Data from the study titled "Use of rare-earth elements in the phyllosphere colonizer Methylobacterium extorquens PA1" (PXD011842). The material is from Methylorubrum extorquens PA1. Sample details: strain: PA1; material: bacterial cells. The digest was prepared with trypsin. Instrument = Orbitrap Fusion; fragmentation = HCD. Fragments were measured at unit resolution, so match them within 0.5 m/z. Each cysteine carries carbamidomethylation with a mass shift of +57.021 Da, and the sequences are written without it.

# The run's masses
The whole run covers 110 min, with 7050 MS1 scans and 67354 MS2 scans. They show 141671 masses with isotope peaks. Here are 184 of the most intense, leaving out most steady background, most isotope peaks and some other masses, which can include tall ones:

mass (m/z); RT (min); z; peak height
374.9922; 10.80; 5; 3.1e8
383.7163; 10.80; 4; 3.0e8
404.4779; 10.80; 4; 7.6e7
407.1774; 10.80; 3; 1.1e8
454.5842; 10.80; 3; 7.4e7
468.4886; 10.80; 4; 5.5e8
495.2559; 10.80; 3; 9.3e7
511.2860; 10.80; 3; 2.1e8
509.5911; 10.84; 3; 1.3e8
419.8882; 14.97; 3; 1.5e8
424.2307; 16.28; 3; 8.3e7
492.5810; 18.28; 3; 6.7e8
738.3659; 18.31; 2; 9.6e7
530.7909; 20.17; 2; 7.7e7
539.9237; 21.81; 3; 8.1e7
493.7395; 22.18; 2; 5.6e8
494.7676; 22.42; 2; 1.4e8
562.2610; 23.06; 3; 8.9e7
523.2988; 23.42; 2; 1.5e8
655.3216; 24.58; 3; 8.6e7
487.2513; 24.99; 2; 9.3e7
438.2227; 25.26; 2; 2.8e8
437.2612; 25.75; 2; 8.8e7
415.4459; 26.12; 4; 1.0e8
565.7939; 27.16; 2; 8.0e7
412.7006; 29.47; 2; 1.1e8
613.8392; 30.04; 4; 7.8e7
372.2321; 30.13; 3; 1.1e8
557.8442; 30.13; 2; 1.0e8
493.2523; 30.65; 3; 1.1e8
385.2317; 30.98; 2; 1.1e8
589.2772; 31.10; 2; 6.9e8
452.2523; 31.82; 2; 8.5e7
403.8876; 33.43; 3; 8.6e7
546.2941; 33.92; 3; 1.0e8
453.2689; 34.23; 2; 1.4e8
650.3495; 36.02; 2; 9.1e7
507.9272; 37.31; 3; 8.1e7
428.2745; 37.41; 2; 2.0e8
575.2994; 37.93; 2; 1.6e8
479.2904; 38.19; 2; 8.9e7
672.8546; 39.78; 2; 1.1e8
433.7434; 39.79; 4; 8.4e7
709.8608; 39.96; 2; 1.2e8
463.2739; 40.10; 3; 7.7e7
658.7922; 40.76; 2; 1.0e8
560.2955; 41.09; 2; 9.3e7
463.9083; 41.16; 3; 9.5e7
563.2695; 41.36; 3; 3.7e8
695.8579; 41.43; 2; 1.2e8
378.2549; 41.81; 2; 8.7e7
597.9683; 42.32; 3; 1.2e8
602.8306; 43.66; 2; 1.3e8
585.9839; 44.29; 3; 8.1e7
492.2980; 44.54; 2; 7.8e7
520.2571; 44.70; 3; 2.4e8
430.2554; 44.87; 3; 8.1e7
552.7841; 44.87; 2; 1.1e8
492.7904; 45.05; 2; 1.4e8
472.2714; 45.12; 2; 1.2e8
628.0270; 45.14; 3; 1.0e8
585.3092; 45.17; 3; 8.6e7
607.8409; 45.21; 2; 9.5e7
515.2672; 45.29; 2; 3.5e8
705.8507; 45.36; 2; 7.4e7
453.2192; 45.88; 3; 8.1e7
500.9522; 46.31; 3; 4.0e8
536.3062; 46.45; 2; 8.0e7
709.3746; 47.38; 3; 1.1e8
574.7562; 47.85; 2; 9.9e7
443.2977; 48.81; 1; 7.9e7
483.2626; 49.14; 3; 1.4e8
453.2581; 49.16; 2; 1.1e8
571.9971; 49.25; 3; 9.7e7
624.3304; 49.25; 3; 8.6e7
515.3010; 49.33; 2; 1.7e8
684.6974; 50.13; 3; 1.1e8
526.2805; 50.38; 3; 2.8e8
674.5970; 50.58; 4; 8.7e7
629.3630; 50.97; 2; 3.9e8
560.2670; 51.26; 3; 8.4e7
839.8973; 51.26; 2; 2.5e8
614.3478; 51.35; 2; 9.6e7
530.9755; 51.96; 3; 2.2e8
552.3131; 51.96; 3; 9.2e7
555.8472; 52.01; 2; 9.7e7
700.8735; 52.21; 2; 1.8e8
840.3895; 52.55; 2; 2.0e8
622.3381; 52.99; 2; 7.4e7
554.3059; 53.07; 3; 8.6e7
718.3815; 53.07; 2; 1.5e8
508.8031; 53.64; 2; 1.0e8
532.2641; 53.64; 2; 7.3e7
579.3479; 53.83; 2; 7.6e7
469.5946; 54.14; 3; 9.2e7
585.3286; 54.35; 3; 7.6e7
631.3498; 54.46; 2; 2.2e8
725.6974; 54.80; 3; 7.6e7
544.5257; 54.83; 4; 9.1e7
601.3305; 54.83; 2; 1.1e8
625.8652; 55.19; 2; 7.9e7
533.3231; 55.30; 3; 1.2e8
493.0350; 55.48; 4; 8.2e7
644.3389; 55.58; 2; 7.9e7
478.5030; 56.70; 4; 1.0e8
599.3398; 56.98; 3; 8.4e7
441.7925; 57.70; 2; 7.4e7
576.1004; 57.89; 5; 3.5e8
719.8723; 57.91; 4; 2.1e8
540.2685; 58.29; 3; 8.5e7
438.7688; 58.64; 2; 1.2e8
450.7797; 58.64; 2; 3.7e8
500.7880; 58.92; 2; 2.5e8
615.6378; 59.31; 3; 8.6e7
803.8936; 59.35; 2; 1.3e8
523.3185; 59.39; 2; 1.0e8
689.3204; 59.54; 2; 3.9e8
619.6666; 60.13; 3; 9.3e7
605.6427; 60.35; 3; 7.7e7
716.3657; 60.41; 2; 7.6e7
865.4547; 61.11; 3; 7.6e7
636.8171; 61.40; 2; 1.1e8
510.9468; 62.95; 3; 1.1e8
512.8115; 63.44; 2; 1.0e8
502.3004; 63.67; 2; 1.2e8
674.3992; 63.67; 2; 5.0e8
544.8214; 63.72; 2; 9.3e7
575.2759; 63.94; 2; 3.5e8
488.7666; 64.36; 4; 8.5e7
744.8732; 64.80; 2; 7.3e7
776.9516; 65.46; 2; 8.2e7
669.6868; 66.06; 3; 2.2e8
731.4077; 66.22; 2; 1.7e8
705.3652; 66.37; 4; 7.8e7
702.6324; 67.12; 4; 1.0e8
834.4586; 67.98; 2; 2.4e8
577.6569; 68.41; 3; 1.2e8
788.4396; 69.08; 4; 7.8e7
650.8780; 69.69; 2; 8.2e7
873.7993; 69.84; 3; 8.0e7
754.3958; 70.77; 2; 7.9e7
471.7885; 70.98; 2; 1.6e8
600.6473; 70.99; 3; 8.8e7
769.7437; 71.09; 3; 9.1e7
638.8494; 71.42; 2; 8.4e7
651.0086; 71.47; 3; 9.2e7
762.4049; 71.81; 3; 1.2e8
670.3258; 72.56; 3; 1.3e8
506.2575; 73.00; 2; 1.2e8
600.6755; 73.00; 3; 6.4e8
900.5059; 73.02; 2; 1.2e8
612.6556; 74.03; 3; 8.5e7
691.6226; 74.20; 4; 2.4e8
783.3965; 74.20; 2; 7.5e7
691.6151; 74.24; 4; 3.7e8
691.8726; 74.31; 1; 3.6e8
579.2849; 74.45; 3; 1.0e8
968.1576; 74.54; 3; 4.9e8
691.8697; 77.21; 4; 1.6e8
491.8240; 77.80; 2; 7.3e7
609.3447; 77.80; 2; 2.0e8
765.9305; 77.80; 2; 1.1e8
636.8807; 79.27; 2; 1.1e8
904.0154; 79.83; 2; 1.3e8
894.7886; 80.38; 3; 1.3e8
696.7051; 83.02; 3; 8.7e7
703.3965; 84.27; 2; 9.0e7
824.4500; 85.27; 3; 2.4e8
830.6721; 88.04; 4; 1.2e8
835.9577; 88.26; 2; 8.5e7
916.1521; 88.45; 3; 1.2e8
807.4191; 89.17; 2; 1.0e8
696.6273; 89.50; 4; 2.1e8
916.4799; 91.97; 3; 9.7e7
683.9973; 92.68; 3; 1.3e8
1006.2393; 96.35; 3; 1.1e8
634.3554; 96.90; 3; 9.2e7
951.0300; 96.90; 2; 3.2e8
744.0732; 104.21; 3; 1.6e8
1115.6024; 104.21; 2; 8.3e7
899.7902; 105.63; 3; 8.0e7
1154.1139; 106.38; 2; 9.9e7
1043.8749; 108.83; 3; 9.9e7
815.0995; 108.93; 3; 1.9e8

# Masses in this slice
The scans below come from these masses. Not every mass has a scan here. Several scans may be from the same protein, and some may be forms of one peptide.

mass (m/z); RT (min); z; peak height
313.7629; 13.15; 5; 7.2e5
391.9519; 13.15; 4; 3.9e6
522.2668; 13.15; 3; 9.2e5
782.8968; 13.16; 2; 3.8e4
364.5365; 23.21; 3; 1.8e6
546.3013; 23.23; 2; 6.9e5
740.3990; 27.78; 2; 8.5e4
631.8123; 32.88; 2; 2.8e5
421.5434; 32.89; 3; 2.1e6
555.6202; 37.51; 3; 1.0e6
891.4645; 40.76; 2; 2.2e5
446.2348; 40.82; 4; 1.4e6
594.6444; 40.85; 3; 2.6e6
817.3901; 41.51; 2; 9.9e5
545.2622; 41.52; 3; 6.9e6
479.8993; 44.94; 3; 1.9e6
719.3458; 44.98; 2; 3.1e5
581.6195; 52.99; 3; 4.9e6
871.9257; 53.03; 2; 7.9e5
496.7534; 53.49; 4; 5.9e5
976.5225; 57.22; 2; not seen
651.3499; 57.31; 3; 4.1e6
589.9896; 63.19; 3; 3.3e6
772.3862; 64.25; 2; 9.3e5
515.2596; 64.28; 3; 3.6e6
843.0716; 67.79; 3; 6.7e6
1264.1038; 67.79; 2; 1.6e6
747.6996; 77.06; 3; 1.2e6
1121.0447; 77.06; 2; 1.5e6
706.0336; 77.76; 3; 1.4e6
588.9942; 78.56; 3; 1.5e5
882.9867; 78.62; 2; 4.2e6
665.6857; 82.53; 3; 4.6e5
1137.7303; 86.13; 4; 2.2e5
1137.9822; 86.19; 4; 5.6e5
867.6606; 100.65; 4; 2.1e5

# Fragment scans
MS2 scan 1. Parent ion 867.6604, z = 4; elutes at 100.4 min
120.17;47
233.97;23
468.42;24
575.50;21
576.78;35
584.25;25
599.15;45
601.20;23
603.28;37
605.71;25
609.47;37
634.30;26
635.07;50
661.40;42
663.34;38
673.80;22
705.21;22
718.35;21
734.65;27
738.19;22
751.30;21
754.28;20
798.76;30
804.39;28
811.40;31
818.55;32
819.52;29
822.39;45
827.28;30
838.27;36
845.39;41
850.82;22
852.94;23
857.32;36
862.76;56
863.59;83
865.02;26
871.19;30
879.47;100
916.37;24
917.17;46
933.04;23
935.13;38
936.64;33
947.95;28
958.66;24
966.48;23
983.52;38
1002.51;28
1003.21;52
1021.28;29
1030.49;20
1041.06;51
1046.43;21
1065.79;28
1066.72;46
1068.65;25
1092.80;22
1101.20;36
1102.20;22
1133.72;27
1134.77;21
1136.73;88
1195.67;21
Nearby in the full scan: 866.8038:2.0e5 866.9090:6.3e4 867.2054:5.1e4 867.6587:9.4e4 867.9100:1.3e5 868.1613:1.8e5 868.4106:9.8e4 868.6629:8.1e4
Identified fragments: y5 at 609.47; y9 at 879.47; y17++ at 850.82; y18++ +M at 916.37; y21++ +AQV at 1065.79; y22++ +A at 1101.20; y22+++ at 734.65; y23++ +A at 1136.73; y25+++ +NF at 845.39; b7 at 751.30; b9++ +AI at 468.42; b12++ +NFA at 634.30; b8-H2O or y8-H2O at 804.39; y8 or b8 at 822.39; prec-H2O++++ at 863.59; Imm-F at 120.17
Proposed peptide: FCASGLDAINFAAAQVMAGQHDLTVGGGVESMSR
Estimated confidence: fairly high, 90%
From: Acetyl-CoA C-acetyltransferase (KEC54_17890, A0AAX3WCM6, Methylorubrum extorquens)

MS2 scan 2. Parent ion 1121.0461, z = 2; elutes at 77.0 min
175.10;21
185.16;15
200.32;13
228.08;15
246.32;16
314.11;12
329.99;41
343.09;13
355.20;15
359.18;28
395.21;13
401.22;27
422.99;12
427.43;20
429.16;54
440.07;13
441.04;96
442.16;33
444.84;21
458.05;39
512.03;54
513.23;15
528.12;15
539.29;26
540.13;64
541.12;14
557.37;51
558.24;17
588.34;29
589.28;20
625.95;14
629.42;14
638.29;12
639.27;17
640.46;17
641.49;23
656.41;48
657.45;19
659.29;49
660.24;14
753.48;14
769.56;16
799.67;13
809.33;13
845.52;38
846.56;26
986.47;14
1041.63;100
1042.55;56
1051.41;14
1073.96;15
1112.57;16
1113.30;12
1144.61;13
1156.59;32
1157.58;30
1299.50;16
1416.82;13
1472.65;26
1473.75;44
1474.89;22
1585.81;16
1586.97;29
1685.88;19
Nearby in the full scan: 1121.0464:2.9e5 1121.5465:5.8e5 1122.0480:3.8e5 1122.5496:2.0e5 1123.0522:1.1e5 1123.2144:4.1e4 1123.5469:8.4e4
Identified fragments: y1 +R at 175.10; y2 +A at 246.32; y3 +I at 359.18; y6 +GGD at 588.34; y7 +A at 659.29; y9 +GE at 845.52; y11 +PV at 1041.63; y12 +D at 1156.59; y15 +GCV at 1472.65; y16 +L at 1585.81; b2 +QV at 228.08; b3 +D at 343.09; b4 +D at 458.05; b5 +V at 557.37; b6 +V at 656.41; b7 +L at 769.56; b9 +GC at 986.47; b4-H2O at 440.07; b5-H2O at 539.29; b5-NH3 at 540.13; b6-H2O at 638.29; b6-NH3 at 639.27; b8-NH3 at 809.33; a2 at 200.32; b5-NH3 13C at 541.12; b5 13C at 558.24; b6 13C at 657.45; y7 13C at 660.24; y9 13C at 846.56; y11 13C at 1042.55
Proposed peptide: QVDDVVLGCVDPVGEAGGDIAR
Estimated confidence: high, 99%
From: Acetyl-CoA C-acetyltransferase (KEC54_17890, A0AAX3WCM6, Methylorubrum extorquens)

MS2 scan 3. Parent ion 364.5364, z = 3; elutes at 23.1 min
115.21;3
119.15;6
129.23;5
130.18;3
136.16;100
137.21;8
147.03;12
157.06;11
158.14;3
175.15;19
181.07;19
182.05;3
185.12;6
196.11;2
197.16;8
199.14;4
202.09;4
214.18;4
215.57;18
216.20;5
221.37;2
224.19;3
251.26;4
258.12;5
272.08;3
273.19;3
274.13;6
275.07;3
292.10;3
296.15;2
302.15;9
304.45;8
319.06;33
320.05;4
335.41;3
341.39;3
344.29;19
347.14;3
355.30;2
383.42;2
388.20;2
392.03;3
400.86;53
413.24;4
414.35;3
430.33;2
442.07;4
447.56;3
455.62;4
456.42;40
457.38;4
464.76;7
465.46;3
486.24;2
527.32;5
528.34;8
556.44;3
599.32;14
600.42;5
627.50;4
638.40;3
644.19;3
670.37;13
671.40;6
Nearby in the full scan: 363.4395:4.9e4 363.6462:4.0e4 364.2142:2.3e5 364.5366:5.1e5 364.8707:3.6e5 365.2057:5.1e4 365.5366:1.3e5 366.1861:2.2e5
Identified fragments: y1 +R at 175.15; y3 +RV at 430.33; y3++ at 215.57; y6++ +AAD at 344.29; y7++ +L at 400.86; b2 +YQ at 292.10; y1-H2O at 157.06; y5-NH3 at 599.32; y6-NH3 at 670.37; Imm-Y at 136.16; y5-NH3 13C at 600.42; y6-NH3 13C at 671.40
Proposed peptide: YQLAADRVR
Estimated confidence: high, 99%
From: Glutamate synthase subunit beta (KEC54_18005, A0AAX3WBY2, Methylorubrum extorquens)

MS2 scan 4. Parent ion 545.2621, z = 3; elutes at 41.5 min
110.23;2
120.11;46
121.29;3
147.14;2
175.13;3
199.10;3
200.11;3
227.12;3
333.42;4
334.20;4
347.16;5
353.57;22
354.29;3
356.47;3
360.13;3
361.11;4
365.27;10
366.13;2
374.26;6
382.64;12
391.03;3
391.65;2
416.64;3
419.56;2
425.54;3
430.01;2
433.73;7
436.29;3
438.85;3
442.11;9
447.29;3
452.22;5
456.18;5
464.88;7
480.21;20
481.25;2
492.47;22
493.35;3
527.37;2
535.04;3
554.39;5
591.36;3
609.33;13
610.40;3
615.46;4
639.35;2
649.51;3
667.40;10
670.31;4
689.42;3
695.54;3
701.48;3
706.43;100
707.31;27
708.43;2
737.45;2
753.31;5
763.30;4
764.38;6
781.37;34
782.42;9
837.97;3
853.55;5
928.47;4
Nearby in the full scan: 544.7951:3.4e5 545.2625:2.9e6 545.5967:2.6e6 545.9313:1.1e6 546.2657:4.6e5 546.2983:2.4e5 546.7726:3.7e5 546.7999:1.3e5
Identified fragments: y1 +R at 175.13; y4 +FTG at 480.21; y5 +E at 609.33; y6 +P at 706.43; y6++ at 353.57; y7 +F at 853.55; b3 +NLH at 365.27; b4 +S at 452.22; b6 +TN at 667.40; b7 +N at 781.37; b8 +F at 928.47; b8++ at 464.88; y5-H2O at 591.36; b7-H2O++ or b7-NH3++ at 382.64; Imm-F at 120.11; b3 13C at 366.13; y4 13C at 481.25; y5 13C at 610.40; y6 13C at 707.31; b7 13C at 782.42
Proposed peptide: NLHSTNNFPEFTGR
Estimated confidence: high, 99%
From: Glutamate synthase subunit beta (KEC54_18005, A0AAX3WBY2, Methylorubrum extorquens)

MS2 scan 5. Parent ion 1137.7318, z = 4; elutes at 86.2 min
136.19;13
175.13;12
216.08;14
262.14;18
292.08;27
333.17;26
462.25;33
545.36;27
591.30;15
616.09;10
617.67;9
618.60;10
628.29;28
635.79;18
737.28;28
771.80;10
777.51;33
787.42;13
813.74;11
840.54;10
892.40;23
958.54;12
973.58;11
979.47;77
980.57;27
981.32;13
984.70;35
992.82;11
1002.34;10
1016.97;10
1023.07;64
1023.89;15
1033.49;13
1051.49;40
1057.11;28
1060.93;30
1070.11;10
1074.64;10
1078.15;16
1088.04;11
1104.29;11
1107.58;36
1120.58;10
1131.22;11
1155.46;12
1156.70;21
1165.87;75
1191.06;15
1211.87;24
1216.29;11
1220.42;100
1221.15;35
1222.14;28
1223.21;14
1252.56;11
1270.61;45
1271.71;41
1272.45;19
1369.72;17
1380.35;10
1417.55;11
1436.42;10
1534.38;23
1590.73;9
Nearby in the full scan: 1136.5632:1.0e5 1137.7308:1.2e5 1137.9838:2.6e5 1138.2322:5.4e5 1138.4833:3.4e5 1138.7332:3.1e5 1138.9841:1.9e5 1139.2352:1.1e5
Identified fragments: y1 +R at 175.13; y2 +S at 262.14; y3 +A at 333.17; y4 +E at 462.25; y5 +E at 591.30; y6 +W at 777.51; y7 +D at 892.40; y8 +S at 979.47; y9 +Q at 1107.58; y10 +Y at 1270.61; y10++ at 635.79; y11 +V at 1369.72; b2 +CM at 292.08; b6 at 737.28; b8 +PF at 981.32; b21++ at 1220.42; b21+++ at 813.74; b25+++ at 984.70; b26+++ +D at 1023.07; b27+++ +L at 1060.93; y10-H2O at 1252.56; Imm-Y at 136.19; y8 13C at 980.57; y10 13C at 1271.71
Proposed peptide: CMDCGIPFCHGPTGCPVHNQIPDWNDLVYQSDWEEASR
Estimated confidence: high, 99%
From: Glutamate synthase subunit beta (KEC54_18005, A0AAX3WBY2, Methylorubrum extorquens)

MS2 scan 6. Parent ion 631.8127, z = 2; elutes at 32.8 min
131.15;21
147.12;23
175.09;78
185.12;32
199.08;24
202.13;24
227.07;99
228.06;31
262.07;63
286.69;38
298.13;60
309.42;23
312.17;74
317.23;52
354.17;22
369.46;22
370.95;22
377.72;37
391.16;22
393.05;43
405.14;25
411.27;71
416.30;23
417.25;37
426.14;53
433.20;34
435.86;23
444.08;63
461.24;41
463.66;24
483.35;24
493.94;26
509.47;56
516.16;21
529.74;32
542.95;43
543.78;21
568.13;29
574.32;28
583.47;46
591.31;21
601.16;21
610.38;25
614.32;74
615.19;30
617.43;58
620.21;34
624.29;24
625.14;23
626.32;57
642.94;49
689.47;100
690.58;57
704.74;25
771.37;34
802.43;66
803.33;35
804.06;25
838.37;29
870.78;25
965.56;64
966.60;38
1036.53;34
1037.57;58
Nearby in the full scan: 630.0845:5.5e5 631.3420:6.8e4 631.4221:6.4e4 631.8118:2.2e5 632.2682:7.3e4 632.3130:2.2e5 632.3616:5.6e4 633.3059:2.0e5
Identified fragments: y1 +R at 175.09; y3 +HV at 411.27; y5 +YD at 689.47; y6 +I at 802.43; y7 +Y at 965.56; y7++ at 483.35; y8 +A at 1036.53; y9++ +E at 583.47; b2 +PE at 227.07; b3 +A at 298.13; b4 +Y at 461.24; b5 +I at 574.32; a2 at 199.08; y5 13C at 690.58; y6 13C at 803.33; y7 13C at 966.60
Proposed peptide: PEAYIYDHVR
Estimated confidence: high, 99%
From: Acetyl-CoA C-acetyltransferase (KEC54_17890, A0AAX3WCM6, Methylorubrum extorquens)

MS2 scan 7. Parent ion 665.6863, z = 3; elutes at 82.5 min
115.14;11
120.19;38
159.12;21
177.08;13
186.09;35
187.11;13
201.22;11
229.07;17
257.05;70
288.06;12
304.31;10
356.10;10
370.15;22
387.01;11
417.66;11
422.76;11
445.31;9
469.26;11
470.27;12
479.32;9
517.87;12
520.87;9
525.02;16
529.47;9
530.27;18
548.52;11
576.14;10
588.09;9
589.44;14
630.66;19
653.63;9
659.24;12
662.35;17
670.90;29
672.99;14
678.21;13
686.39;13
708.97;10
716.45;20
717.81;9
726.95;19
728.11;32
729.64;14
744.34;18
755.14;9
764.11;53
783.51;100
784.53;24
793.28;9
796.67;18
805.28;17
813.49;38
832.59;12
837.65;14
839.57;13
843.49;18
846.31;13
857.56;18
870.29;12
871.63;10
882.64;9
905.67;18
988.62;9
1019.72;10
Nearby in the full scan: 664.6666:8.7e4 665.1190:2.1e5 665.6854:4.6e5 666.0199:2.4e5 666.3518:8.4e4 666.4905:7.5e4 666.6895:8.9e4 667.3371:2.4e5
Identified fragments: y4 at 530.27; y6 +GV at 686.39; y7 +P at 783.51; y11++ at 589.44; y12++ +Y at 670.90; y13++ +D at 728.11; y14++ +A at 764.11; y15++ +V at 813.49; y16++ +L at 870.29; y17++ +A at 905.67; b1 +(+43.01)-A at 115.14; b2 +A at 186.09; b3 +A at 257.05; b4 +L at 370.15; b5 +V at 469.26; a3 at 229.07; y7 13C at 784.53
Proposed peptide: (+43.01)-AAALVADYGTHVPGVQINR
Estimated confidence: fairly high, 85%
From: Acetyl-CoA C-acetyltransferase (KEC54_17890, A0AAX3WCM6, Methylorubrum extorquens)

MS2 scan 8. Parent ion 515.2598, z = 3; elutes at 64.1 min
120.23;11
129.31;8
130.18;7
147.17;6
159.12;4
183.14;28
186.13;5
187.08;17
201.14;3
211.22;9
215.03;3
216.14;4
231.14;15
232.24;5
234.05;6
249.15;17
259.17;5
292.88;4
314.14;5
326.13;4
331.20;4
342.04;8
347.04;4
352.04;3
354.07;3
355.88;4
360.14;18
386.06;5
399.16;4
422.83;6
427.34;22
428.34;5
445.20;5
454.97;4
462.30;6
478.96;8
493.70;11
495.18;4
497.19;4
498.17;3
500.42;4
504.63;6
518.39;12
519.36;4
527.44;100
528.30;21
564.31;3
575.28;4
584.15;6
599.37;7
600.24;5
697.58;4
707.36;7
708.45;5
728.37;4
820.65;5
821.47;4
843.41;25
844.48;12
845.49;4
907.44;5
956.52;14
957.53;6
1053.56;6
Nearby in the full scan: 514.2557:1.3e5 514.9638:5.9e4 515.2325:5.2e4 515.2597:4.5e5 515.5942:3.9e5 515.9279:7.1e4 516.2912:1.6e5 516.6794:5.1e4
Identified fragments: y1 +K at 147.17; y4 +DLS at 462.30; y6 +EH at 728.37; y7 +D at 843.41; y8 +L at 956.52; y8++ at 478.96; y9 +P at 1053.56; y9++ at 527.44; y2-H2O at 216.14; y9-H2O++ at 518.39; b2-H2O at 259.17; b3-H2O at 360.14; a2 at 249.15; Imm-F at 120.23; y7 13C at 844.48; y8 13C at 957.53
Proposed peptide: EFTLPLDEHDLSK
Estimated confidence: high, 99%
From: Glutamate synthase subunit beta (KEC54_18005, A0AAX3WBY2, Methylorubrum extorquens)

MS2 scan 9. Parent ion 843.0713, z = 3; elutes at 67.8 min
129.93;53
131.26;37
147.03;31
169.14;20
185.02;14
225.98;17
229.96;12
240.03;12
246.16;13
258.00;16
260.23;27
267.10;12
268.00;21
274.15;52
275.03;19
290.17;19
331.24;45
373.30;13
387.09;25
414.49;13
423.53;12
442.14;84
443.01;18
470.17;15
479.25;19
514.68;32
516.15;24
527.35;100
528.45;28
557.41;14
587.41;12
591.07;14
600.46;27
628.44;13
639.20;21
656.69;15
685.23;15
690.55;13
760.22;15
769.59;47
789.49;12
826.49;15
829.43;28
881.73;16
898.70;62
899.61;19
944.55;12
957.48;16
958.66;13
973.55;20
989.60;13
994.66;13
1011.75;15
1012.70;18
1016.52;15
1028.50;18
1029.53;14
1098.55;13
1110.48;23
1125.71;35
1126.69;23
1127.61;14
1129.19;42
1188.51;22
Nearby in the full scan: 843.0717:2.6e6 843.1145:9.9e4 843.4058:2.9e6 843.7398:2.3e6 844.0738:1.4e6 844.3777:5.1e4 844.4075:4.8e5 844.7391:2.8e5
Identified fragments: y1 +K at 147.03; y2 +I at 260.23; y3 +A at 331.24; y5 +PV at 527.35; y7 +NQ at 769.59; y8 +E at 898.70; y9 +L at 1011.75; y10 +N at 1125.71; b2 +IC at 274.15; b4 +PA at 442.14; b8 at 957.48; b9 +A at 1028.50; b10 +C at 1188.51; a2 at 246.16; b4 13C at 443.01; y5 13C at 528.45; y8 13C at 899.61; b9 13C at 1029.53; y10 13C at 1126.69
Proposed peptide: ICPAPCEEACTLNLENQPVAIK
Estimated confidence: high, 99%
From: Glutamate synthase subunit beta (KEC54_18005, A0AAX3WBY2, Methylorubrum extorquens)

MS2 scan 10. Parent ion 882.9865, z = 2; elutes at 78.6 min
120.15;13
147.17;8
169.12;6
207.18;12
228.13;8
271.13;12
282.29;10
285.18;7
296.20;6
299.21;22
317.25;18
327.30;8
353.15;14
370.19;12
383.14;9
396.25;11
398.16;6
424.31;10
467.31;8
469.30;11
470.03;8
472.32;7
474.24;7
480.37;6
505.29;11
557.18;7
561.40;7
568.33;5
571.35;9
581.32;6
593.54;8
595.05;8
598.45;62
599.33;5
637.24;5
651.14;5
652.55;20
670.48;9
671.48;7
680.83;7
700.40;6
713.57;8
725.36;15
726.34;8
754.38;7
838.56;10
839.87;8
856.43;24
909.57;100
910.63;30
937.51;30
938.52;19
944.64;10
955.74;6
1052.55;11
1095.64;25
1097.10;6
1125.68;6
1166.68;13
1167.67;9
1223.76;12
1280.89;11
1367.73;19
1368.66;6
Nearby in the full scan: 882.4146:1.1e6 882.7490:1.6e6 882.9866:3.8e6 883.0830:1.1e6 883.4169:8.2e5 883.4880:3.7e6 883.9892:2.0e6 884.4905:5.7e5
Identified fragments: y1 +K at 147.17; y3 +AV at 317.25; y6 +PAI at 598.45; y7 +D at 713.57; y9 +PV at 909.57; y10 +W at 1095.64; y11 +A at 1166.68; y12 +G at 1223.76; y13 +G at 1280.89; y14 +S at 1367.73; b4 at 327.30; b5 +A at 398.16; b8 +SGG at 599.33; b9 +A at 670.48; b10 +W at 856.43; b12 +PV at 1052.55; y2-H2O at 228.13; b6-H2O at 467.31; b8-H2O at 581.32; a5 at 370.19; a8 at 571.35; a4 or y3-H2O at 299.21; y9 13C at 910.63; y14 13C at 1368.66
Proposed peptide: VGLGASGGAWPVDPAIAVK
Estimated confidence: high, 99%
From: Acetyl-CoA C-acetyltransferase (KEC54_17890, A0AAX3WCM6, Methylorubrum extorquens)

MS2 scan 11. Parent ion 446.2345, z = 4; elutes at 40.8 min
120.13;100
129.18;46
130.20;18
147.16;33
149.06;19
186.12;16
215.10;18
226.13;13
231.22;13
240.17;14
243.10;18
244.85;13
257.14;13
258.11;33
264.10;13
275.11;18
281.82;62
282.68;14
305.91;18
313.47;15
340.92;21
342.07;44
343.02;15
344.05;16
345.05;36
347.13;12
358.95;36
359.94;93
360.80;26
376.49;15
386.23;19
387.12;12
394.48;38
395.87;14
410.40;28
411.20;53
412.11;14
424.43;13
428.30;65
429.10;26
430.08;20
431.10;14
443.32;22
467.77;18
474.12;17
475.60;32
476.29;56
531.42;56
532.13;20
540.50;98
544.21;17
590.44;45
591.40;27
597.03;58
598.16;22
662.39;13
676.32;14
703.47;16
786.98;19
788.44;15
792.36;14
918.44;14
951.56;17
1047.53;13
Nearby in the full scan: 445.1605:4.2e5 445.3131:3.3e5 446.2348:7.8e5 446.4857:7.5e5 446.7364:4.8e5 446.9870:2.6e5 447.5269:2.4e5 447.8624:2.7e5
Identified fragments: y1 +K at 147.16; y2 +Q at 275.11; y5++ +RQE at 345.05; y7++ +FD at 475.60; y8++ +E at 540.50; y9++ +L at 597.03; b2 +GK at 186.12; b4 +VT at 386.23; b5 +G at 443.32; b6 +F at 590.44; b7 +L at 703.47; y1-H2O at 129.18; a3 or y2-H2O at 257.14; Imm-F at 120.13
Proposed peptide: GKVTGFLEFDRQEQK
Estimated confidence: high, 99%
From: Glutamate synthase subunit beta (KEC54_18005, A0AAX3WBY2, Methylorubrum extorquens)

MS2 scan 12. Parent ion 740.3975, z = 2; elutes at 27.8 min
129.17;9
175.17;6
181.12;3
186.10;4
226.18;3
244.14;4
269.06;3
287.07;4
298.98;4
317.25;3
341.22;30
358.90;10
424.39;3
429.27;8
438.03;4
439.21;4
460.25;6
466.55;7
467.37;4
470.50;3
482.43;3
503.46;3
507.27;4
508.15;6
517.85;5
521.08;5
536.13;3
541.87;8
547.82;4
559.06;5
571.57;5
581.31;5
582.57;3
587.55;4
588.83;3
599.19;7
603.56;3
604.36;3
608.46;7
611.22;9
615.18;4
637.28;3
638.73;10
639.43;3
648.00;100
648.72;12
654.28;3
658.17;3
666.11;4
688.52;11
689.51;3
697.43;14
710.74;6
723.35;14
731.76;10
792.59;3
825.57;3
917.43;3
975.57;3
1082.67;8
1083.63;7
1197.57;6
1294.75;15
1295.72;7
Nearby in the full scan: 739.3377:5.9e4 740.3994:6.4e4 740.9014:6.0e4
Identified fragments: y1 +R at 175.17; y3 +AL at 358.90; y4 +T at 460.25; y6 +EV at 688.52; y7 +H at 825.57; y10 +GSL at 1082.67; y10++ at 541.87; y11 +D at 1197.57; y12 +P at 1294.75; y12++ at 648.00; b2 +GK at 186.10; b8 at 792.59; y3-H2O at 341.22; b7-H2O at 637.28; y6 13C at 689.51; y12 13C at 1295.72
Proposed peptide: GKPDGSLHEVTALR
Estimated confidence: high, 99%
From: Acetyl-CoA C-acetyltransferase (KEC54_17890, A0AAX3WCM6, Methylorubrum extorquens)

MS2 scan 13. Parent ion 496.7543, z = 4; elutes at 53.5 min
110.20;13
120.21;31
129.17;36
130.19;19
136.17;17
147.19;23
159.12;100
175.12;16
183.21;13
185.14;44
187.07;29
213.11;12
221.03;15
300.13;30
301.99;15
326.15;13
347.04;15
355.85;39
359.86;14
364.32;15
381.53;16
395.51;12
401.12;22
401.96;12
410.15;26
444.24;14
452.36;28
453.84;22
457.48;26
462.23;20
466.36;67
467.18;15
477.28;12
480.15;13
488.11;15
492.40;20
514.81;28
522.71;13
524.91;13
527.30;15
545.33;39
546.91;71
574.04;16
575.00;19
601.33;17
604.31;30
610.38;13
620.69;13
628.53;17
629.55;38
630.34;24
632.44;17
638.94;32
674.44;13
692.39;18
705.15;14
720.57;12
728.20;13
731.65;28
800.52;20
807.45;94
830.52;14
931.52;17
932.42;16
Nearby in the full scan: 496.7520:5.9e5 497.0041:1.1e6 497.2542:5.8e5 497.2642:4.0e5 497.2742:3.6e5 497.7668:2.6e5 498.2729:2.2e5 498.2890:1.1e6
Against scan 8, this peptide measures about 440.23 Da heavier. Recurring here: scan 8's y1, y4, y6 and y9++.
Identified fragments: y1 +K at 147.19; y3 +LS at 347.04; y4 +D at 462.23; y6 +EH at 728.20; y9++ +PLD at 527.30; b7 at 931.52; b7++ at 466.36; b8++ +P at 514.81; b13+++ at 546.91; y1-H2O at 129.17; y4-H2O at 444.24; prec-H2O++++ at 492.40; Imm-F at 120.21
Proposed peptide: HFREFTLPLDEHDLSK
Estimated confidence: high, 99%
From: Glutamate synthase subunit beta (KEC54_18005, A0AAX3WBY2, Methylorubrum extorquens)

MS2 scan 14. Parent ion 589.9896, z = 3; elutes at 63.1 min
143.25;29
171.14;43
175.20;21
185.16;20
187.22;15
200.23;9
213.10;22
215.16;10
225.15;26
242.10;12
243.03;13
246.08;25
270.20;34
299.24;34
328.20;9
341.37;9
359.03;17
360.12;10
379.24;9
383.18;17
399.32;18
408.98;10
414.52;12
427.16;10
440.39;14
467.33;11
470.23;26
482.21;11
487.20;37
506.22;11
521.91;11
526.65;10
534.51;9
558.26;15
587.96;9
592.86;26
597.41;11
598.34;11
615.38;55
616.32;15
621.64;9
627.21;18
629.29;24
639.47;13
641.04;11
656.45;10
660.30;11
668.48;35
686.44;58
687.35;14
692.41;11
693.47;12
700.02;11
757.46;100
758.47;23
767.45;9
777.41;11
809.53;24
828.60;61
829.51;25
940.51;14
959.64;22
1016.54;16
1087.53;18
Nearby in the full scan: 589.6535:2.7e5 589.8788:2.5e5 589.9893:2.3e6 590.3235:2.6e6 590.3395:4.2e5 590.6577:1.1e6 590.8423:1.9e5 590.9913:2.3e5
Identified fragments: y1 +R at 175.20; y2 +A at 246.08; y4 +QL at 487.20; y5 +Q at 615.38; y6 +A at 686.44; y7 +A at 757.46; y8 +A at 828.60; y9 +M at 959.64; y10 +G at 1016.54; y11 +A at 1087.53; y12++ +P at 592.86; y13++ +G at 621.64; y15++ +GS at 693.47; b2 +VA at 171.14; b3 +V at 270.20; b4 +I at 383.18; b5 +G at 440.39; b10 at 809.53; b11 +M at 940.51; b12++ +A at 506.22; y5-H2O at 597.41; y5-NH3 at 598.34; y6-H2O at 668.48; y5 13C at 616.32; y6 13C at 687.35; y7 13C at 758.47; y8 13C at 829.51
Proposed peptide: VAVIGSGPAGMAAAQQLAR
Estimated confidence: high, 99%
From: Glutamate synthase subunit beta (KEC54_18005, A0AAX3WBY2, Methylorubrum extorquens)

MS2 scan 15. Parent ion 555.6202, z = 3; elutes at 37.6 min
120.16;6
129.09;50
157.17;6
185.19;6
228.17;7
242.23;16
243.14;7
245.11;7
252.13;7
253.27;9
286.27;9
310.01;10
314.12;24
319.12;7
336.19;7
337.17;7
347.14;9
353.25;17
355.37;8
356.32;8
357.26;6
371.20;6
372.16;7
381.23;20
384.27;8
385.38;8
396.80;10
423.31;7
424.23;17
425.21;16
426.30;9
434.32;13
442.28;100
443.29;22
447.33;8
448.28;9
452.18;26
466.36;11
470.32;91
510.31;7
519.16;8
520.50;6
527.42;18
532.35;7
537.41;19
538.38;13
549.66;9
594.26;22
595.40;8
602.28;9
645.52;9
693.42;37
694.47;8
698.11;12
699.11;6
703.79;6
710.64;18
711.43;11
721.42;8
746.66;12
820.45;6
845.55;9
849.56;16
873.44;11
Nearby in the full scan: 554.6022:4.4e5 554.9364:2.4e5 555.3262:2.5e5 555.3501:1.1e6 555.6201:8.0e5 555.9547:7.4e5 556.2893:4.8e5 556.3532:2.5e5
Identified fragments: y2 +YK at 310.01; y3 +H at 447.33; y4 +F at 594.26; y5 +V at 693.42; y6++ +V at 396.80; y7 +G at 849.56; b2 +VK at 228.17; b3 +Q at 356.32; b8 at 873.44; y1-H2O at 129.09; b4-NH3 at 470.32; b10-H2O++ at 527.42; prec-H2O+++ at 549.66; Imm-F at 120.16; y4 13C at 595.40; y5 13C at 694.47
Proposed peptide: VKQMEAEGVVFHYK
Estimated confidence: high, 99%
From: Glutamate synthase subunit beta (KEC54_18005, A0AAX3WBY2, Methylorubrum extorquens)

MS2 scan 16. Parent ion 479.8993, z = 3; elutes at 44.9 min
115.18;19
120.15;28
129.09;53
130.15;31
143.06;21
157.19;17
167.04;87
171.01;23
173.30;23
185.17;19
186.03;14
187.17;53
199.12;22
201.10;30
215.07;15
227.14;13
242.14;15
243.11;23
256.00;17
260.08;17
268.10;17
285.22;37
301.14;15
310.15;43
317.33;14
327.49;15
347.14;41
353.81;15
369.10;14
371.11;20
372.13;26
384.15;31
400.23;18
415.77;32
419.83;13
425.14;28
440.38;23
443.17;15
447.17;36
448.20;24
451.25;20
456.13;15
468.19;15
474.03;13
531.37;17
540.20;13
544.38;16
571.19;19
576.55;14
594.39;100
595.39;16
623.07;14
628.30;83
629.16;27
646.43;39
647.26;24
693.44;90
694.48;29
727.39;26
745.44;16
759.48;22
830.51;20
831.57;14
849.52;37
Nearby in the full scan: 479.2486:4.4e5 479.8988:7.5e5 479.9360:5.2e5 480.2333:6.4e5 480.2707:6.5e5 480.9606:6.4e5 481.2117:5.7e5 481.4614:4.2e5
Relative to scan 15, this peptide measures about 227.16 Da lighter. Recurring here: scan 15's y2, y3, y4, y5 and y7.
Identified fragments: y2 +YK at 310.15; y3 +H at 447.17; y4 +F at 594.39; y5 +V at 693.44; y7 +GV at 849.52; b2 +QM at 260.08; b7 at 745.44; y1-H2O at 129.09; b2-H2O at 242.14; b2-NH3 at 243.11; b3-H2O at 371.11; b3-NH3 at 372.13; b4-NH3 at 443.17; b5-H2O at 571.19; b11++ or b6 at 646.43; prec-H2O+++ at 474.03; Imm-F at 120.15; y4 13C at 595.39; y5 13C at 694.48
Proposed peptide: QMEAEGVVFHYK
Estimated confidence: high, 99%
From: Glutamate synthase subunit beta (KEC54_18005, A0AAX3WBY2, Methylorubrum extorquens)

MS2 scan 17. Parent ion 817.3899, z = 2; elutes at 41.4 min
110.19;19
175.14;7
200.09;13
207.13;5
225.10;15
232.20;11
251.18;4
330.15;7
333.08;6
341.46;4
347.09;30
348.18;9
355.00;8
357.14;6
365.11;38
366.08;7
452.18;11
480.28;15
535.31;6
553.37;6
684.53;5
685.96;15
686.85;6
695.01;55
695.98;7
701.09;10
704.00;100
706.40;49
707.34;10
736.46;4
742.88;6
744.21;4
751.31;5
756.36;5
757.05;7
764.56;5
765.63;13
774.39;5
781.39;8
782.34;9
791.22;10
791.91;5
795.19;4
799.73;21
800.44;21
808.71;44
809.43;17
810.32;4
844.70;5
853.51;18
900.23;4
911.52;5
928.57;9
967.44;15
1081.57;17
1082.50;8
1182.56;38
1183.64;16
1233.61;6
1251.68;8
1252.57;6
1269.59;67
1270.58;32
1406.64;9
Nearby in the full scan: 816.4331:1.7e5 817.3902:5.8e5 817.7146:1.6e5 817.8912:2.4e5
Same neutral mass as scan 4, in a different charge state and at about the same time. Recurring here: that scan's b3, b4, b7, b8, y1, y4, y6 and y7.
Identified fragments: y1 +R at 175.14; y2 +G at 232.20; y3 +T at 333.08; y4 +F at 480.28; y6 +PE at 706.40; y7 +F at 853.51; y8 +N at 967.44; y9 +N at 1081.57; y10 +T at 1182.56; y11 +S at 1269.59; y12 +H at 1406.64; y12++ at 704.00; b3 +NLH at 365.11; b4 +S at 452.18; b5 +T at 553.37; b7 +NN at 781.39; b8 +F at 928.57; y11-H2O at 1251.68; y12-H2O++ at 695.01; b3-H2O at 347.09; b5-H2O at 535.31; b8-NH3 at 911.52; a2 at 200.09; prec-H2O++ at 808.71; Imm-H at 110.19; b3 13C at 366.08; y6 13C at 707.34; y9 13C at 1082.50; y10 13C at 1183.64; y11 13C at 1270.58
Proposed peptide: NLHSTNNFPEFTGR
Estimated confidence: high, 99%
From: Glutamate synthase subunit beta (KEC54_18005, A0AAX3WBY2, Methylorubrum extorquens)

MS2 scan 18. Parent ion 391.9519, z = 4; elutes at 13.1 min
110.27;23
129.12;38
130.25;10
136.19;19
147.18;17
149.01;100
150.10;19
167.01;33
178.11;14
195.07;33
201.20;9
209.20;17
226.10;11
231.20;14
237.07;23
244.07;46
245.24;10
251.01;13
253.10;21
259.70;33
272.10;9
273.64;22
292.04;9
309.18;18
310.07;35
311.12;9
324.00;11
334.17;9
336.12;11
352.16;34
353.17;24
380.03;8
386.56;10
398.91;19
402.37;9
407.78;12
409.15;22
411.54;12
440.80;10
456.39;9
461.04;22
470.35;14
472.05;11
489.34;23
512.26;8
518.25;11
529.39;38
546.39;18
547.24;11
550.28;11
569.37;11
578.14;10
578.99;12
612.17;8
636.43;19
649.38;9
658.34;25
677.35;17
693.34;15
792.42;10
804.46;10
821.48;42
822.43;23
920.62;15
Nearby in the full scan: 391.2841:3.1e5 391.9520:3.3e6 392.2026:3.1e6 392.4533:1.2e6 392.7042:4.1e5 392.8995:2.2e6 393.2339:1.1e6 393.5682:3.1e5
Identified fragments: y1 +K at 147.18; y2 +P at 244.07; y5 +ERE at 658.34; y6 +Y at 821.48; y6++ at 411.54; y7 +V at 920.62; y7++ at 461.04; y9++ +VH at 578.99; y10++ +D at 636.43; b4 at 409.15; y2-H2O at 226.10; y4-NH3 at 512.26; a2 or y1-H2O at 129.12; y4 or y8++ at 529.39; Imm-Y at 136.19; y6 13C at 822.43
Proposed peptide: VGHDVHVYEREPK
Estimated confidence: high, 99%
From: Glutamate synthase subunit beta (KEC54_18005, A0AAX3WBY2, Methylorubrum extorquens)

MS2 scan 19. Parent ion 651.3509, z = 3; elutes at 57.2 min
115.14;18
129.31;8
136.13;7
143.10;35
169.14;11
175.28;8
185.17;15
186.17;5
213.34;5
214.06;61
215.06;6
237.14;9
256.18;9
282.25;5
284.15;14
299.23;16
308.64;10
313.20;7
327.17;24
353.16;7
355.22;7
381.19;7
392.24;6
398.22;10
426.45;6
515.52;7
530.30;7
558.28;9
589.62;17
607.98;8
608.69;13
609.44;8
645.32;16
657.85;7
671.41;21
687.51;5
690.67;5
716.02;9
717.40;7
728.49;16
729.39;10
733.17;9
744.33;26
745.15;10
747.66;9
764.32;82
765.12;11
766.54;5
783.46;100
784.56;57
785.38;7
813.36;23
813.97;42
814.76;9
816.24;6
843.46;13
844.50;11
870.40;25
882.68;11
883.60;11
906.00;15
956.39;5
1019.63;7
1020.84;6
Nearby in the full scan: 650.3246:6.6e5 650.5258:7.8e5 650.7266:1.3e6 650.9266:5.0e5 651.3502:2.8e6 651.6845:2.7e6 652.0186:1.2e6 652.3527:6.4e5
Relative to scan 7, this peptide measures about 43.01 Da lighter. Shared peaks include scan 7's y4, y7, y11++, y13++, y14++, y15++ and y16++. Moved by the same mass: that scan's b2 to 143.10, b3 to 214.06, b4 to 327.17.
Identified fragments: y4 at 530.30; y7 +PGV at 783.46; y7++ at 392.24; y9 +HV at 1019.63; y11++ +GT at 589.62; y13++ +DY at 728.49; y14++ +A at 764.32; y15++ +V at 813.36; y16++ +L at 870.40; b2 +AA at 143.10; b3 +A at 214.06; b4 +L at 327.17; a2 at 115.14; a4 at 299.23; prec-H2O+++ at 645.32; Imm-Y at 136.13; y7 13C at 784.56
Proposed peptide: AAALVADYGTHVPGVQINR
Estimated confidence: high, 99%
From: Acetyl-CoA C-acetyltransferase (KEC54_17890, A0AAX3WCM6, Methylorubrum extorquens)

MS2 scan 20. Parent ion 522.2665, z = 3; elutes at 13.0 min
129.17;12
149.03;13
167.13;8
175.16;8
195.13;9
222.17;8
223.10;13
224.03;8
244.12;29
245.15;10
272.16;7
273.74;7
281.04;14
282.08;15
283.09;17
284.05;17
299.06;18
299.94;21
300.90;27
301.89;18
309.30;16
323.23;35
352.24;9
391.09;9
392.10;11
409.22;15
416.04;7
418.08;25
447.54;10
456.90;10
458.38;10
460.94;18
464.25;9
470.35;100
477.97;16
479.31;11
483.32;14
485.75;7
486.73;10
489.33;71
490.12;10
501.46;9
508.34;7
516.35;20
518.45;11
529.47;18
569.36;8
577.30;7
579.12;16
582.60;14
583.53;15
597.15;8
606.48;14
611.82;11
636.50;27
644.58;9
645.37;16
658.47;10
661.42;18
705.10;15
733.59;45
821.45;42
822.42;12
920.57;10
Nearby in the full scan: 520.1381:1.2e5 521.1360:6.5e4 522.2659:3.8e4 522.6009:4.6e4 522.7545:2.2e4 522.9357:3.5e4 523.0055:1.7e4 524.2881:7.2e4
Same neutral mass as scan 18, in a different charge state and at about the same time. Recurring here: scan 18's b4, y2, y5, y6, y7, y7++, y9++ and y10++.
Identified fragments: y2 +PK at 244.12; y5 +ERE at 658.47; y6 +Y at 821.45; y7 +V at 920.57; y7++ at 460.94; y9++ +VH at 579.12; y10++ +D at 636.50; y11++ +H at 705.10; y11+++ at 470.35; y12++ +G at 733.59; y12+++ at 489.33; b4 at 409.22; b5 +V at 508.34; b6 +H at 645.37; b6++ at 323.23; b10++ at 597.15; b11++ +E at 661.42; a2 or y1-H2O at 129.17; y8++ or y4 at 529.47; prec-H2O+++ at 516.35; y6 13C at 822.42
Proposed peptide: VGHDVHVYEREPK
Estimated confidence: high, 99%
From: Glutamate synthase subunit beta (KEC54_18005, A0AAX3WBY2, Methylorubrum extorquens)

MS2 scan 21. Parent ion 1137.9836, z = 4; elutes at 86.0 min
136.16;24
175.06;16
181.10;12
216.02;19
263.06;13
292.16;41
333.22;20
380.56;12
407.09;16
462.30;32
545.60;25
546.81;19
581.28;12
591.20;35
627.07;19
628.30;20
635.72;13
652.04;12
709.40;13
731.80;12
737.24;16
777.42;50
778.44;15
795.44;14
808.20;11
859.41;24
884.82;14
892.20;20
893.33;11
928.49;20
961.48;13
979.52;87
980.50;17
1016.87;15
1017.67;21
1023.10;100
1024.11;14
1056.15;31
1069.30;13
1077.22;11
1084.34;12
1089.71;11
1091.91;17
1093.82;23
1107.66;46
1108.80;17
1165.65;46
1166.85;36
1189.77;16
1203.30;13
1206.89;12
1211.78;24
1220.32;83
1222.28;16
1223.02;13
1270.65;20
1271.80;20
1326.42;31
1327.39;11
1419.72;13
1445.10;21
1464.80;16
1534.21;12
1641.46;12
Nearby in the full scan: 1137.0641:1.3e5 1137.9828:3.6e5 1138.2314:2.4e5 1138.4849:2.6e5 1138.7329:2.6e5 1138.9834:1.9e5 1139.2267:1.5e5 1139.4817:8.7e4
Identified fragments: y1 +R at 175.06; y3 +AS at 333.22; y4 +E at 462.30; y5 +E at 591.20; y6 +W at 777.42; y8 +SD at 979.52; y9 +Q at 1107.66; y10 +Y at 1270.65; b2 +CM at 292.16; b3 +D at 407.09; b6 +CGI at 737.24; b21++ at 1220.32; b23++ +PD at 1326.42; b26+++ +WND at 1023.10; b28+++ +LV at 1093.82; y8-H2O at 961.48; y12-H2O at 1464.80; Imm-Y at 136.16; y6 13C at 778.44; y8 13C at 980.50; y9 13C at 1108.80
Proposed peptide: CMDCGIPFCHGPTGCPVHNQIPDWNDLVYQSDWEEASR at M+1
Estimated confidence: medium, 75%
Alternative assignments: CMDCGIPFCHGPTGCPVHN(+0.98)QIPDWNDLVYQSDWEEASR (very low, 5%)
Deamidation and a 13C precursor both add about 1 Da.
From: Glutamate synthase subunit beta (KEC54_18005, A0AAX3WBY2, Methylorubrum extorquens)

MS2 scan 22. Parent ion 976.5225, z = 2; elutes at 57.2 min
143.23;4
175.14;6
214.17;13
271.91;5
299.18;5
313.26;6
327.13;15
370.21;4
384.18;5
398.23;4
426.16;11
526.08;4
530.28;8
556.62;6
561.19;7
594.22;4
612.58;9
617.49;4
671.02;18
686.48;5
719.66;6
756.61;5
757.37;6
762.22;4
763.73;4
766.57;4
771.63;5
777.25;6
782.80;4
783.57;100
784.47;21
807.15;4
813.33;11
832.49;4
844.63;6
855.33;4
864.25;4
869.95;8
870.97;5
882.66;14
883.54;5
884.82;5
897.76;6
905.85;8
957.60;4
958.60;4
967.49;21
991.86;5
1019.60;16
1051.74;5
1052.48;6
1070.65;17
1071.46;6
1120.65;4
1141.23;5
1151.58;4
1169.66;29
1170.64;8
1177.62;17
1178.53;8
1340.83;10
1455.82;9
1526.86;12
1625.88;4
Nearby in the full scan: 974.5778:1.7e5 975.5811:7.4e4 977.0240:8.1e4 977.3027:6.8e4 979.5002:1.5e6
Same neutral mass as scan 19, at another charge and at about the same time. Recurring here: that scan's b2, b3, b4, y4, y7, y9, y15++ and y16++.
Identified fragments: y1 +R at 175.14; y4 +QIN at 530.28; y6 +GV at 686.48; y7 +P at 783.57; y8 +V at 882.66; y9 +H at 1019.60; y10 +T at 1120.65; y11 +G at 1177.62; y12 +Y at 1340.83; y12++ at 671.02; y13 +D at 1455.82; y14 +A at 1526.86; y15 +V at 1625.88; y15++ at 813.33; y16++ +L at 869.95; y17++ +A at 905.85; b2 +AA at 143.23; b3 +A at 214.17; b4 +L at 327.13; b5 +V at 426.16; b7 +AD at 612.58; b9 +YG at 832.49; b11 +TH at 1070.65; b12 +V at 1169.66; y3-H2O at 384.18; y7-NH3 at 766.57; b8-H2O at 757.37; b11-H2O at 1052.48; b12-H2O at 1151.58; a4 at 299.18; a5 at 398.23; prec-H2O++ at 967.49; y7 13C at 784.47; y8 13C at 883.54; b11 13C at 1071.46; b12 13C at 1170.64; y11 13C at 1178.53
Proposed peptide: AAALVADYGTHVPGVQINR
Estimated confidence: high, 99%
From: Acetyl-CoA C-acetyltransferase (KEC54_17890, A0AAX3WCM6, Methylorubrum extorquens)

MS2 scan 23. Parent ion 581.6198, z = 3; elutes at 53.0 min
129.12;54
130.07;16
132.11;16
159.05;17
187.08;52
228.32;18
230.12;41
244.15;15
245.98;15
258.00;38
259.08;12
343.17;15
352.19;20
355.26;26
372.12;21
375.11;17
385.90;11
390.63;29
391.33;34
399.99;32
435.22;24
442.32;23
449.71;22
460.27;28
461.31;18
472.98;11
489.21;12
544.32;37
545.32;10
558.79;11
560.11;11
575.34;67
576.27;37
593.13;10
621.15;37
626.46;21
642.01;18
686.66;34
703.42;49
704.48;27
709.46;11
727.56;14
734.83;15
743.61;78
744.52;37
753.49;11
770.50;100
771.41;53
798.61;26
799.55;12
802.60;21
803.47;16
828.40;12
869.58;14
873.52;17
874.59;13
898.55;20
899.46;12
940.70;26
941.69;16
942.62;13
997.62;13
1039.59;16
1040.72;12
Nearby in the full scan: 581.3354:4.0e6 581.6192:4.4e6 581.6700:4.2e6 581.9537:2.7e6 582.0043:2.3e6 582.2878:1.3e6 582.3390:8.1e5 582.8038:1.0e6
Identified fragments: y5 at 544.32; y7 +PE at 770.50; y7++ at 385.90; y8 +K at 898.55; y8++ at 449.71; y9 +V at 997.62; y11++ +GW at 621.15; y12++ +M at 686.66; y13++ +N at 743.61; b2 +AW at 258.00; b3 +N at 372.12; b5 +MG at 560.11; y3-NH3 at 343.17; b3-NH3 at 355.26; a2 at 230.12; Imm-W at 159.05; y5 13C at 545.32; y7 13C at 771.41; y8 13C at 899.46
Proposed peptide: AWNMGWVKPEPSANR
Estimated confidence: high, 99%
From: Glutamate synthase subunit beta (KEC54_18005, A0AAX3WBY2, Methylorubrum extorquens)

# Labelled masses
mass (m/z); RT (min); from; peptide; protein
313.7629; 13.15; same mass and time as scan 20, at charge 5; VGHDVHVYEREPK; Glutamate synthase subunit beta (A0AAX3WBY2)
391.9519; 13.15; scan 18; VGHDVHVYEREPK; Glutamate synthase subunit beta (A0AAX3WBY2)
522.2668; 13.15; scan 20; VGHDVHVYEREPK; Glutamate synthase subunit beta (A0AAX3WBY2)
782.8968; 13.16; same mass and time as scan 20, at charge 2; VGHDVHVYEREPK; Glutamate synthase subunit beta (A0AAX3WBY2)
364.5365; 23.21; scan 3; YQLAADRVR; Glutamate synthase subunit beta (A0AAX3WBY2)
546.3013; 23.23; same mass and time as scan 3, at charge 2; YQLAADRVR; Glutamate synthase subunit beta (A0AAX3WBY2)
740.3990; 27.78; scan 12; GKPDGSLHEVTALR; Acetyl-CoA C-acetyltransferase (A0AAX3WCM6)
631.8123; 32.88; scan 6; PEAYIYDHVR; Acetyl-CoA C-acetyltransferase (A0AAX3WCM6)
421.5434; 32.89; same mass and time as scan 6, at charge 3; PEAYIYDHVR; Acetyl-CoA C-acetyltransferase (A0AAX3WCM6)
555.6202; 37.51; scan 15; VKQMEAEGVVFHYK; Glutamate synthase subunit beta (A0AAX3WBY2)
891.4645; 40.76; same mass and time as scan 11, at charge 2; GKVTGFLEFDRQEQK; Glutamate synthase subunit beta (A0AAX3WBY2)
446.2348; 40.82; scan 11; GKVTGFLEFDRQEQK; Glutamate synthase subunit beta (A0AAX3WBY2)
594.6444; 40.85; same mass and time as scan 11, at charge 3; GKVTGFLEFDRQEQK; Glutamate synthase subunit beta (A0AAX3WBY2)
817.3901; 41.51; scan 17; NLHSTNNFPEFTGR; Glutamate synthase subunit beta (A0AAX3WBY2)
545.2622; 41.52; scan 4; NLHSTNNFPEFTGR; Glutamate synthase subunit beta (A0AAX3WBY2)
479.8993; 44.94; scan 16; QMEAEGVVFHYK; Glutamate synthase subunit beta (A0AAX3WBY2)
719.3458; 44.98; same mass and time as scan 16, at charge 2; QMEAEGVVFHYK; Glutamate synthase subunit beta (A0AAX3WBY2)
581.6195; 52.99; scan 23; AWNMGWVKPEPSANR; Glutamate synthase subunit beta (A0AAX3WBY2)
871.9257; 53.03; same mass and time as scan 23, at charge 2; AWNMGWVKPEPSANR; Glutamate synthase subunit beta (A0AAX3WBY2)
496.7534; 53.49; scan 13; HFREFTLPLDEHDLSK; Glutamate synthase subunit beta (A0AAX3WBY2)
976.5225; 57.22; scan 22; AAALVADYGTHVPGVQINR; Acetyl-CoA C-acetyltransferase (A0AAX3WCM6)
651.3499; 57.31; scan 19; AAALVADYGTHVPGVQINR; Acetyl-CoA C-acetyltransferase (A0AAX3WCM6)
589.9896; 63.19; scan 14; VAVIGSGPAGMAAAQQLAR; Glutamate synthase subunit beta (A0AAX3WBY2)
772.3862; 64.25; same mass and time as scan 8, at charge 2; EFTLPLDEHDLSK; Glutamate synthase subunit beta (A0AAX3WBY2)
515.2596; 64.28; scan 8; EFTLPLDEHDLSK; Glutamate synthase subunit beta (A0AAX3WBY2)
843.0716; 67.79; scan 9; ICPAPCEEACTLNLENQPVAIK; Glutamate synthase subunit beta (A0AAX3WBY2)
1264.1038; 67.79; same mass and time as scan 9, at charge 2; ICPAPCEEACTLNLENQPVAIK; Glutamate synthase subunit beta (A0AAX3WBY2)
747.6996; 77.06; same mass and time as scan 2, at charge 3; QVDDVVLGCVDPVGEAGGDIAR; Acetyl-CoA C-acetyltransferase (A0AAX3WCM6)
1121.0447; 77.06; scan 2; QVDDVVLGCVDPVGEAGGDIAR; Acetyl-CoA C-acetyltransferase (A0AAX3WCM6)
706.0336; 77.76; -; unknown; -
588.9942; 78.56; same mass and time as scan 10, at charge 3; VGLGASGGAWPVDPAIAVK; Acetyl-CoA C-acetyltransferase (A0AAX3WCM6)
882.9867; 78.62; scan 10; VGLGASGGAWPVDPAIAVK; Acetyl-CoA C-acetyltransferase (A0AAX3WCM6)
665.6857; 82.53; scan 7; (+43.01)-AAALVADYGTHVPGVQINR; Acetyl-CoA C-acetyltransferase (A0AAX3WCM6)
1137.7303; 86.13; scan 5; CMDCGIPFCHGPTGCPVHNQIPDWNDLVYQSDWEEASR; Glutamate synthase subunit beta (A0AAX3WBY2)
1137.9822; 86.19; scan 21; CMDCGIPFCHGPTGCPVHNQIPDWNDLVYQSDWEEASR at M+1 (uncertain); Glutamate synthase subunit beta (A0AAX3WBY2)
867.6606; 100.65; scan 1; FCASGLDAINFAAAQVMAGQHDLTVGGGVESMSR; Acetyl-CoA C-acetyltransferase (A0AAX3WCM6)

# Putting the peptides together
- Scans 1, 2, 6, 7, 10, 12, 19 and 22: 6 peptides of Acetyl-CoA C-acetyltransferase (KEC54_17890, A0AAX3WCM6, Methylorubrum extorquens). These scans cover residues 2-11, 17-30 and 49-142 of its 402 residues.
- Scans 3, 4, 5, 8, 9, 11, 13, 14, 15, 16, 17, 18, 20, 21 and 23: 12 peptides of Glutamate synthase subunit beta (KEC54_18005, A0AAX3WBY2, Methylorubrum extorquens). These scans cover residues 2-41, 46-119, 129-143, 148-179 and 202-215 of its 477 residues.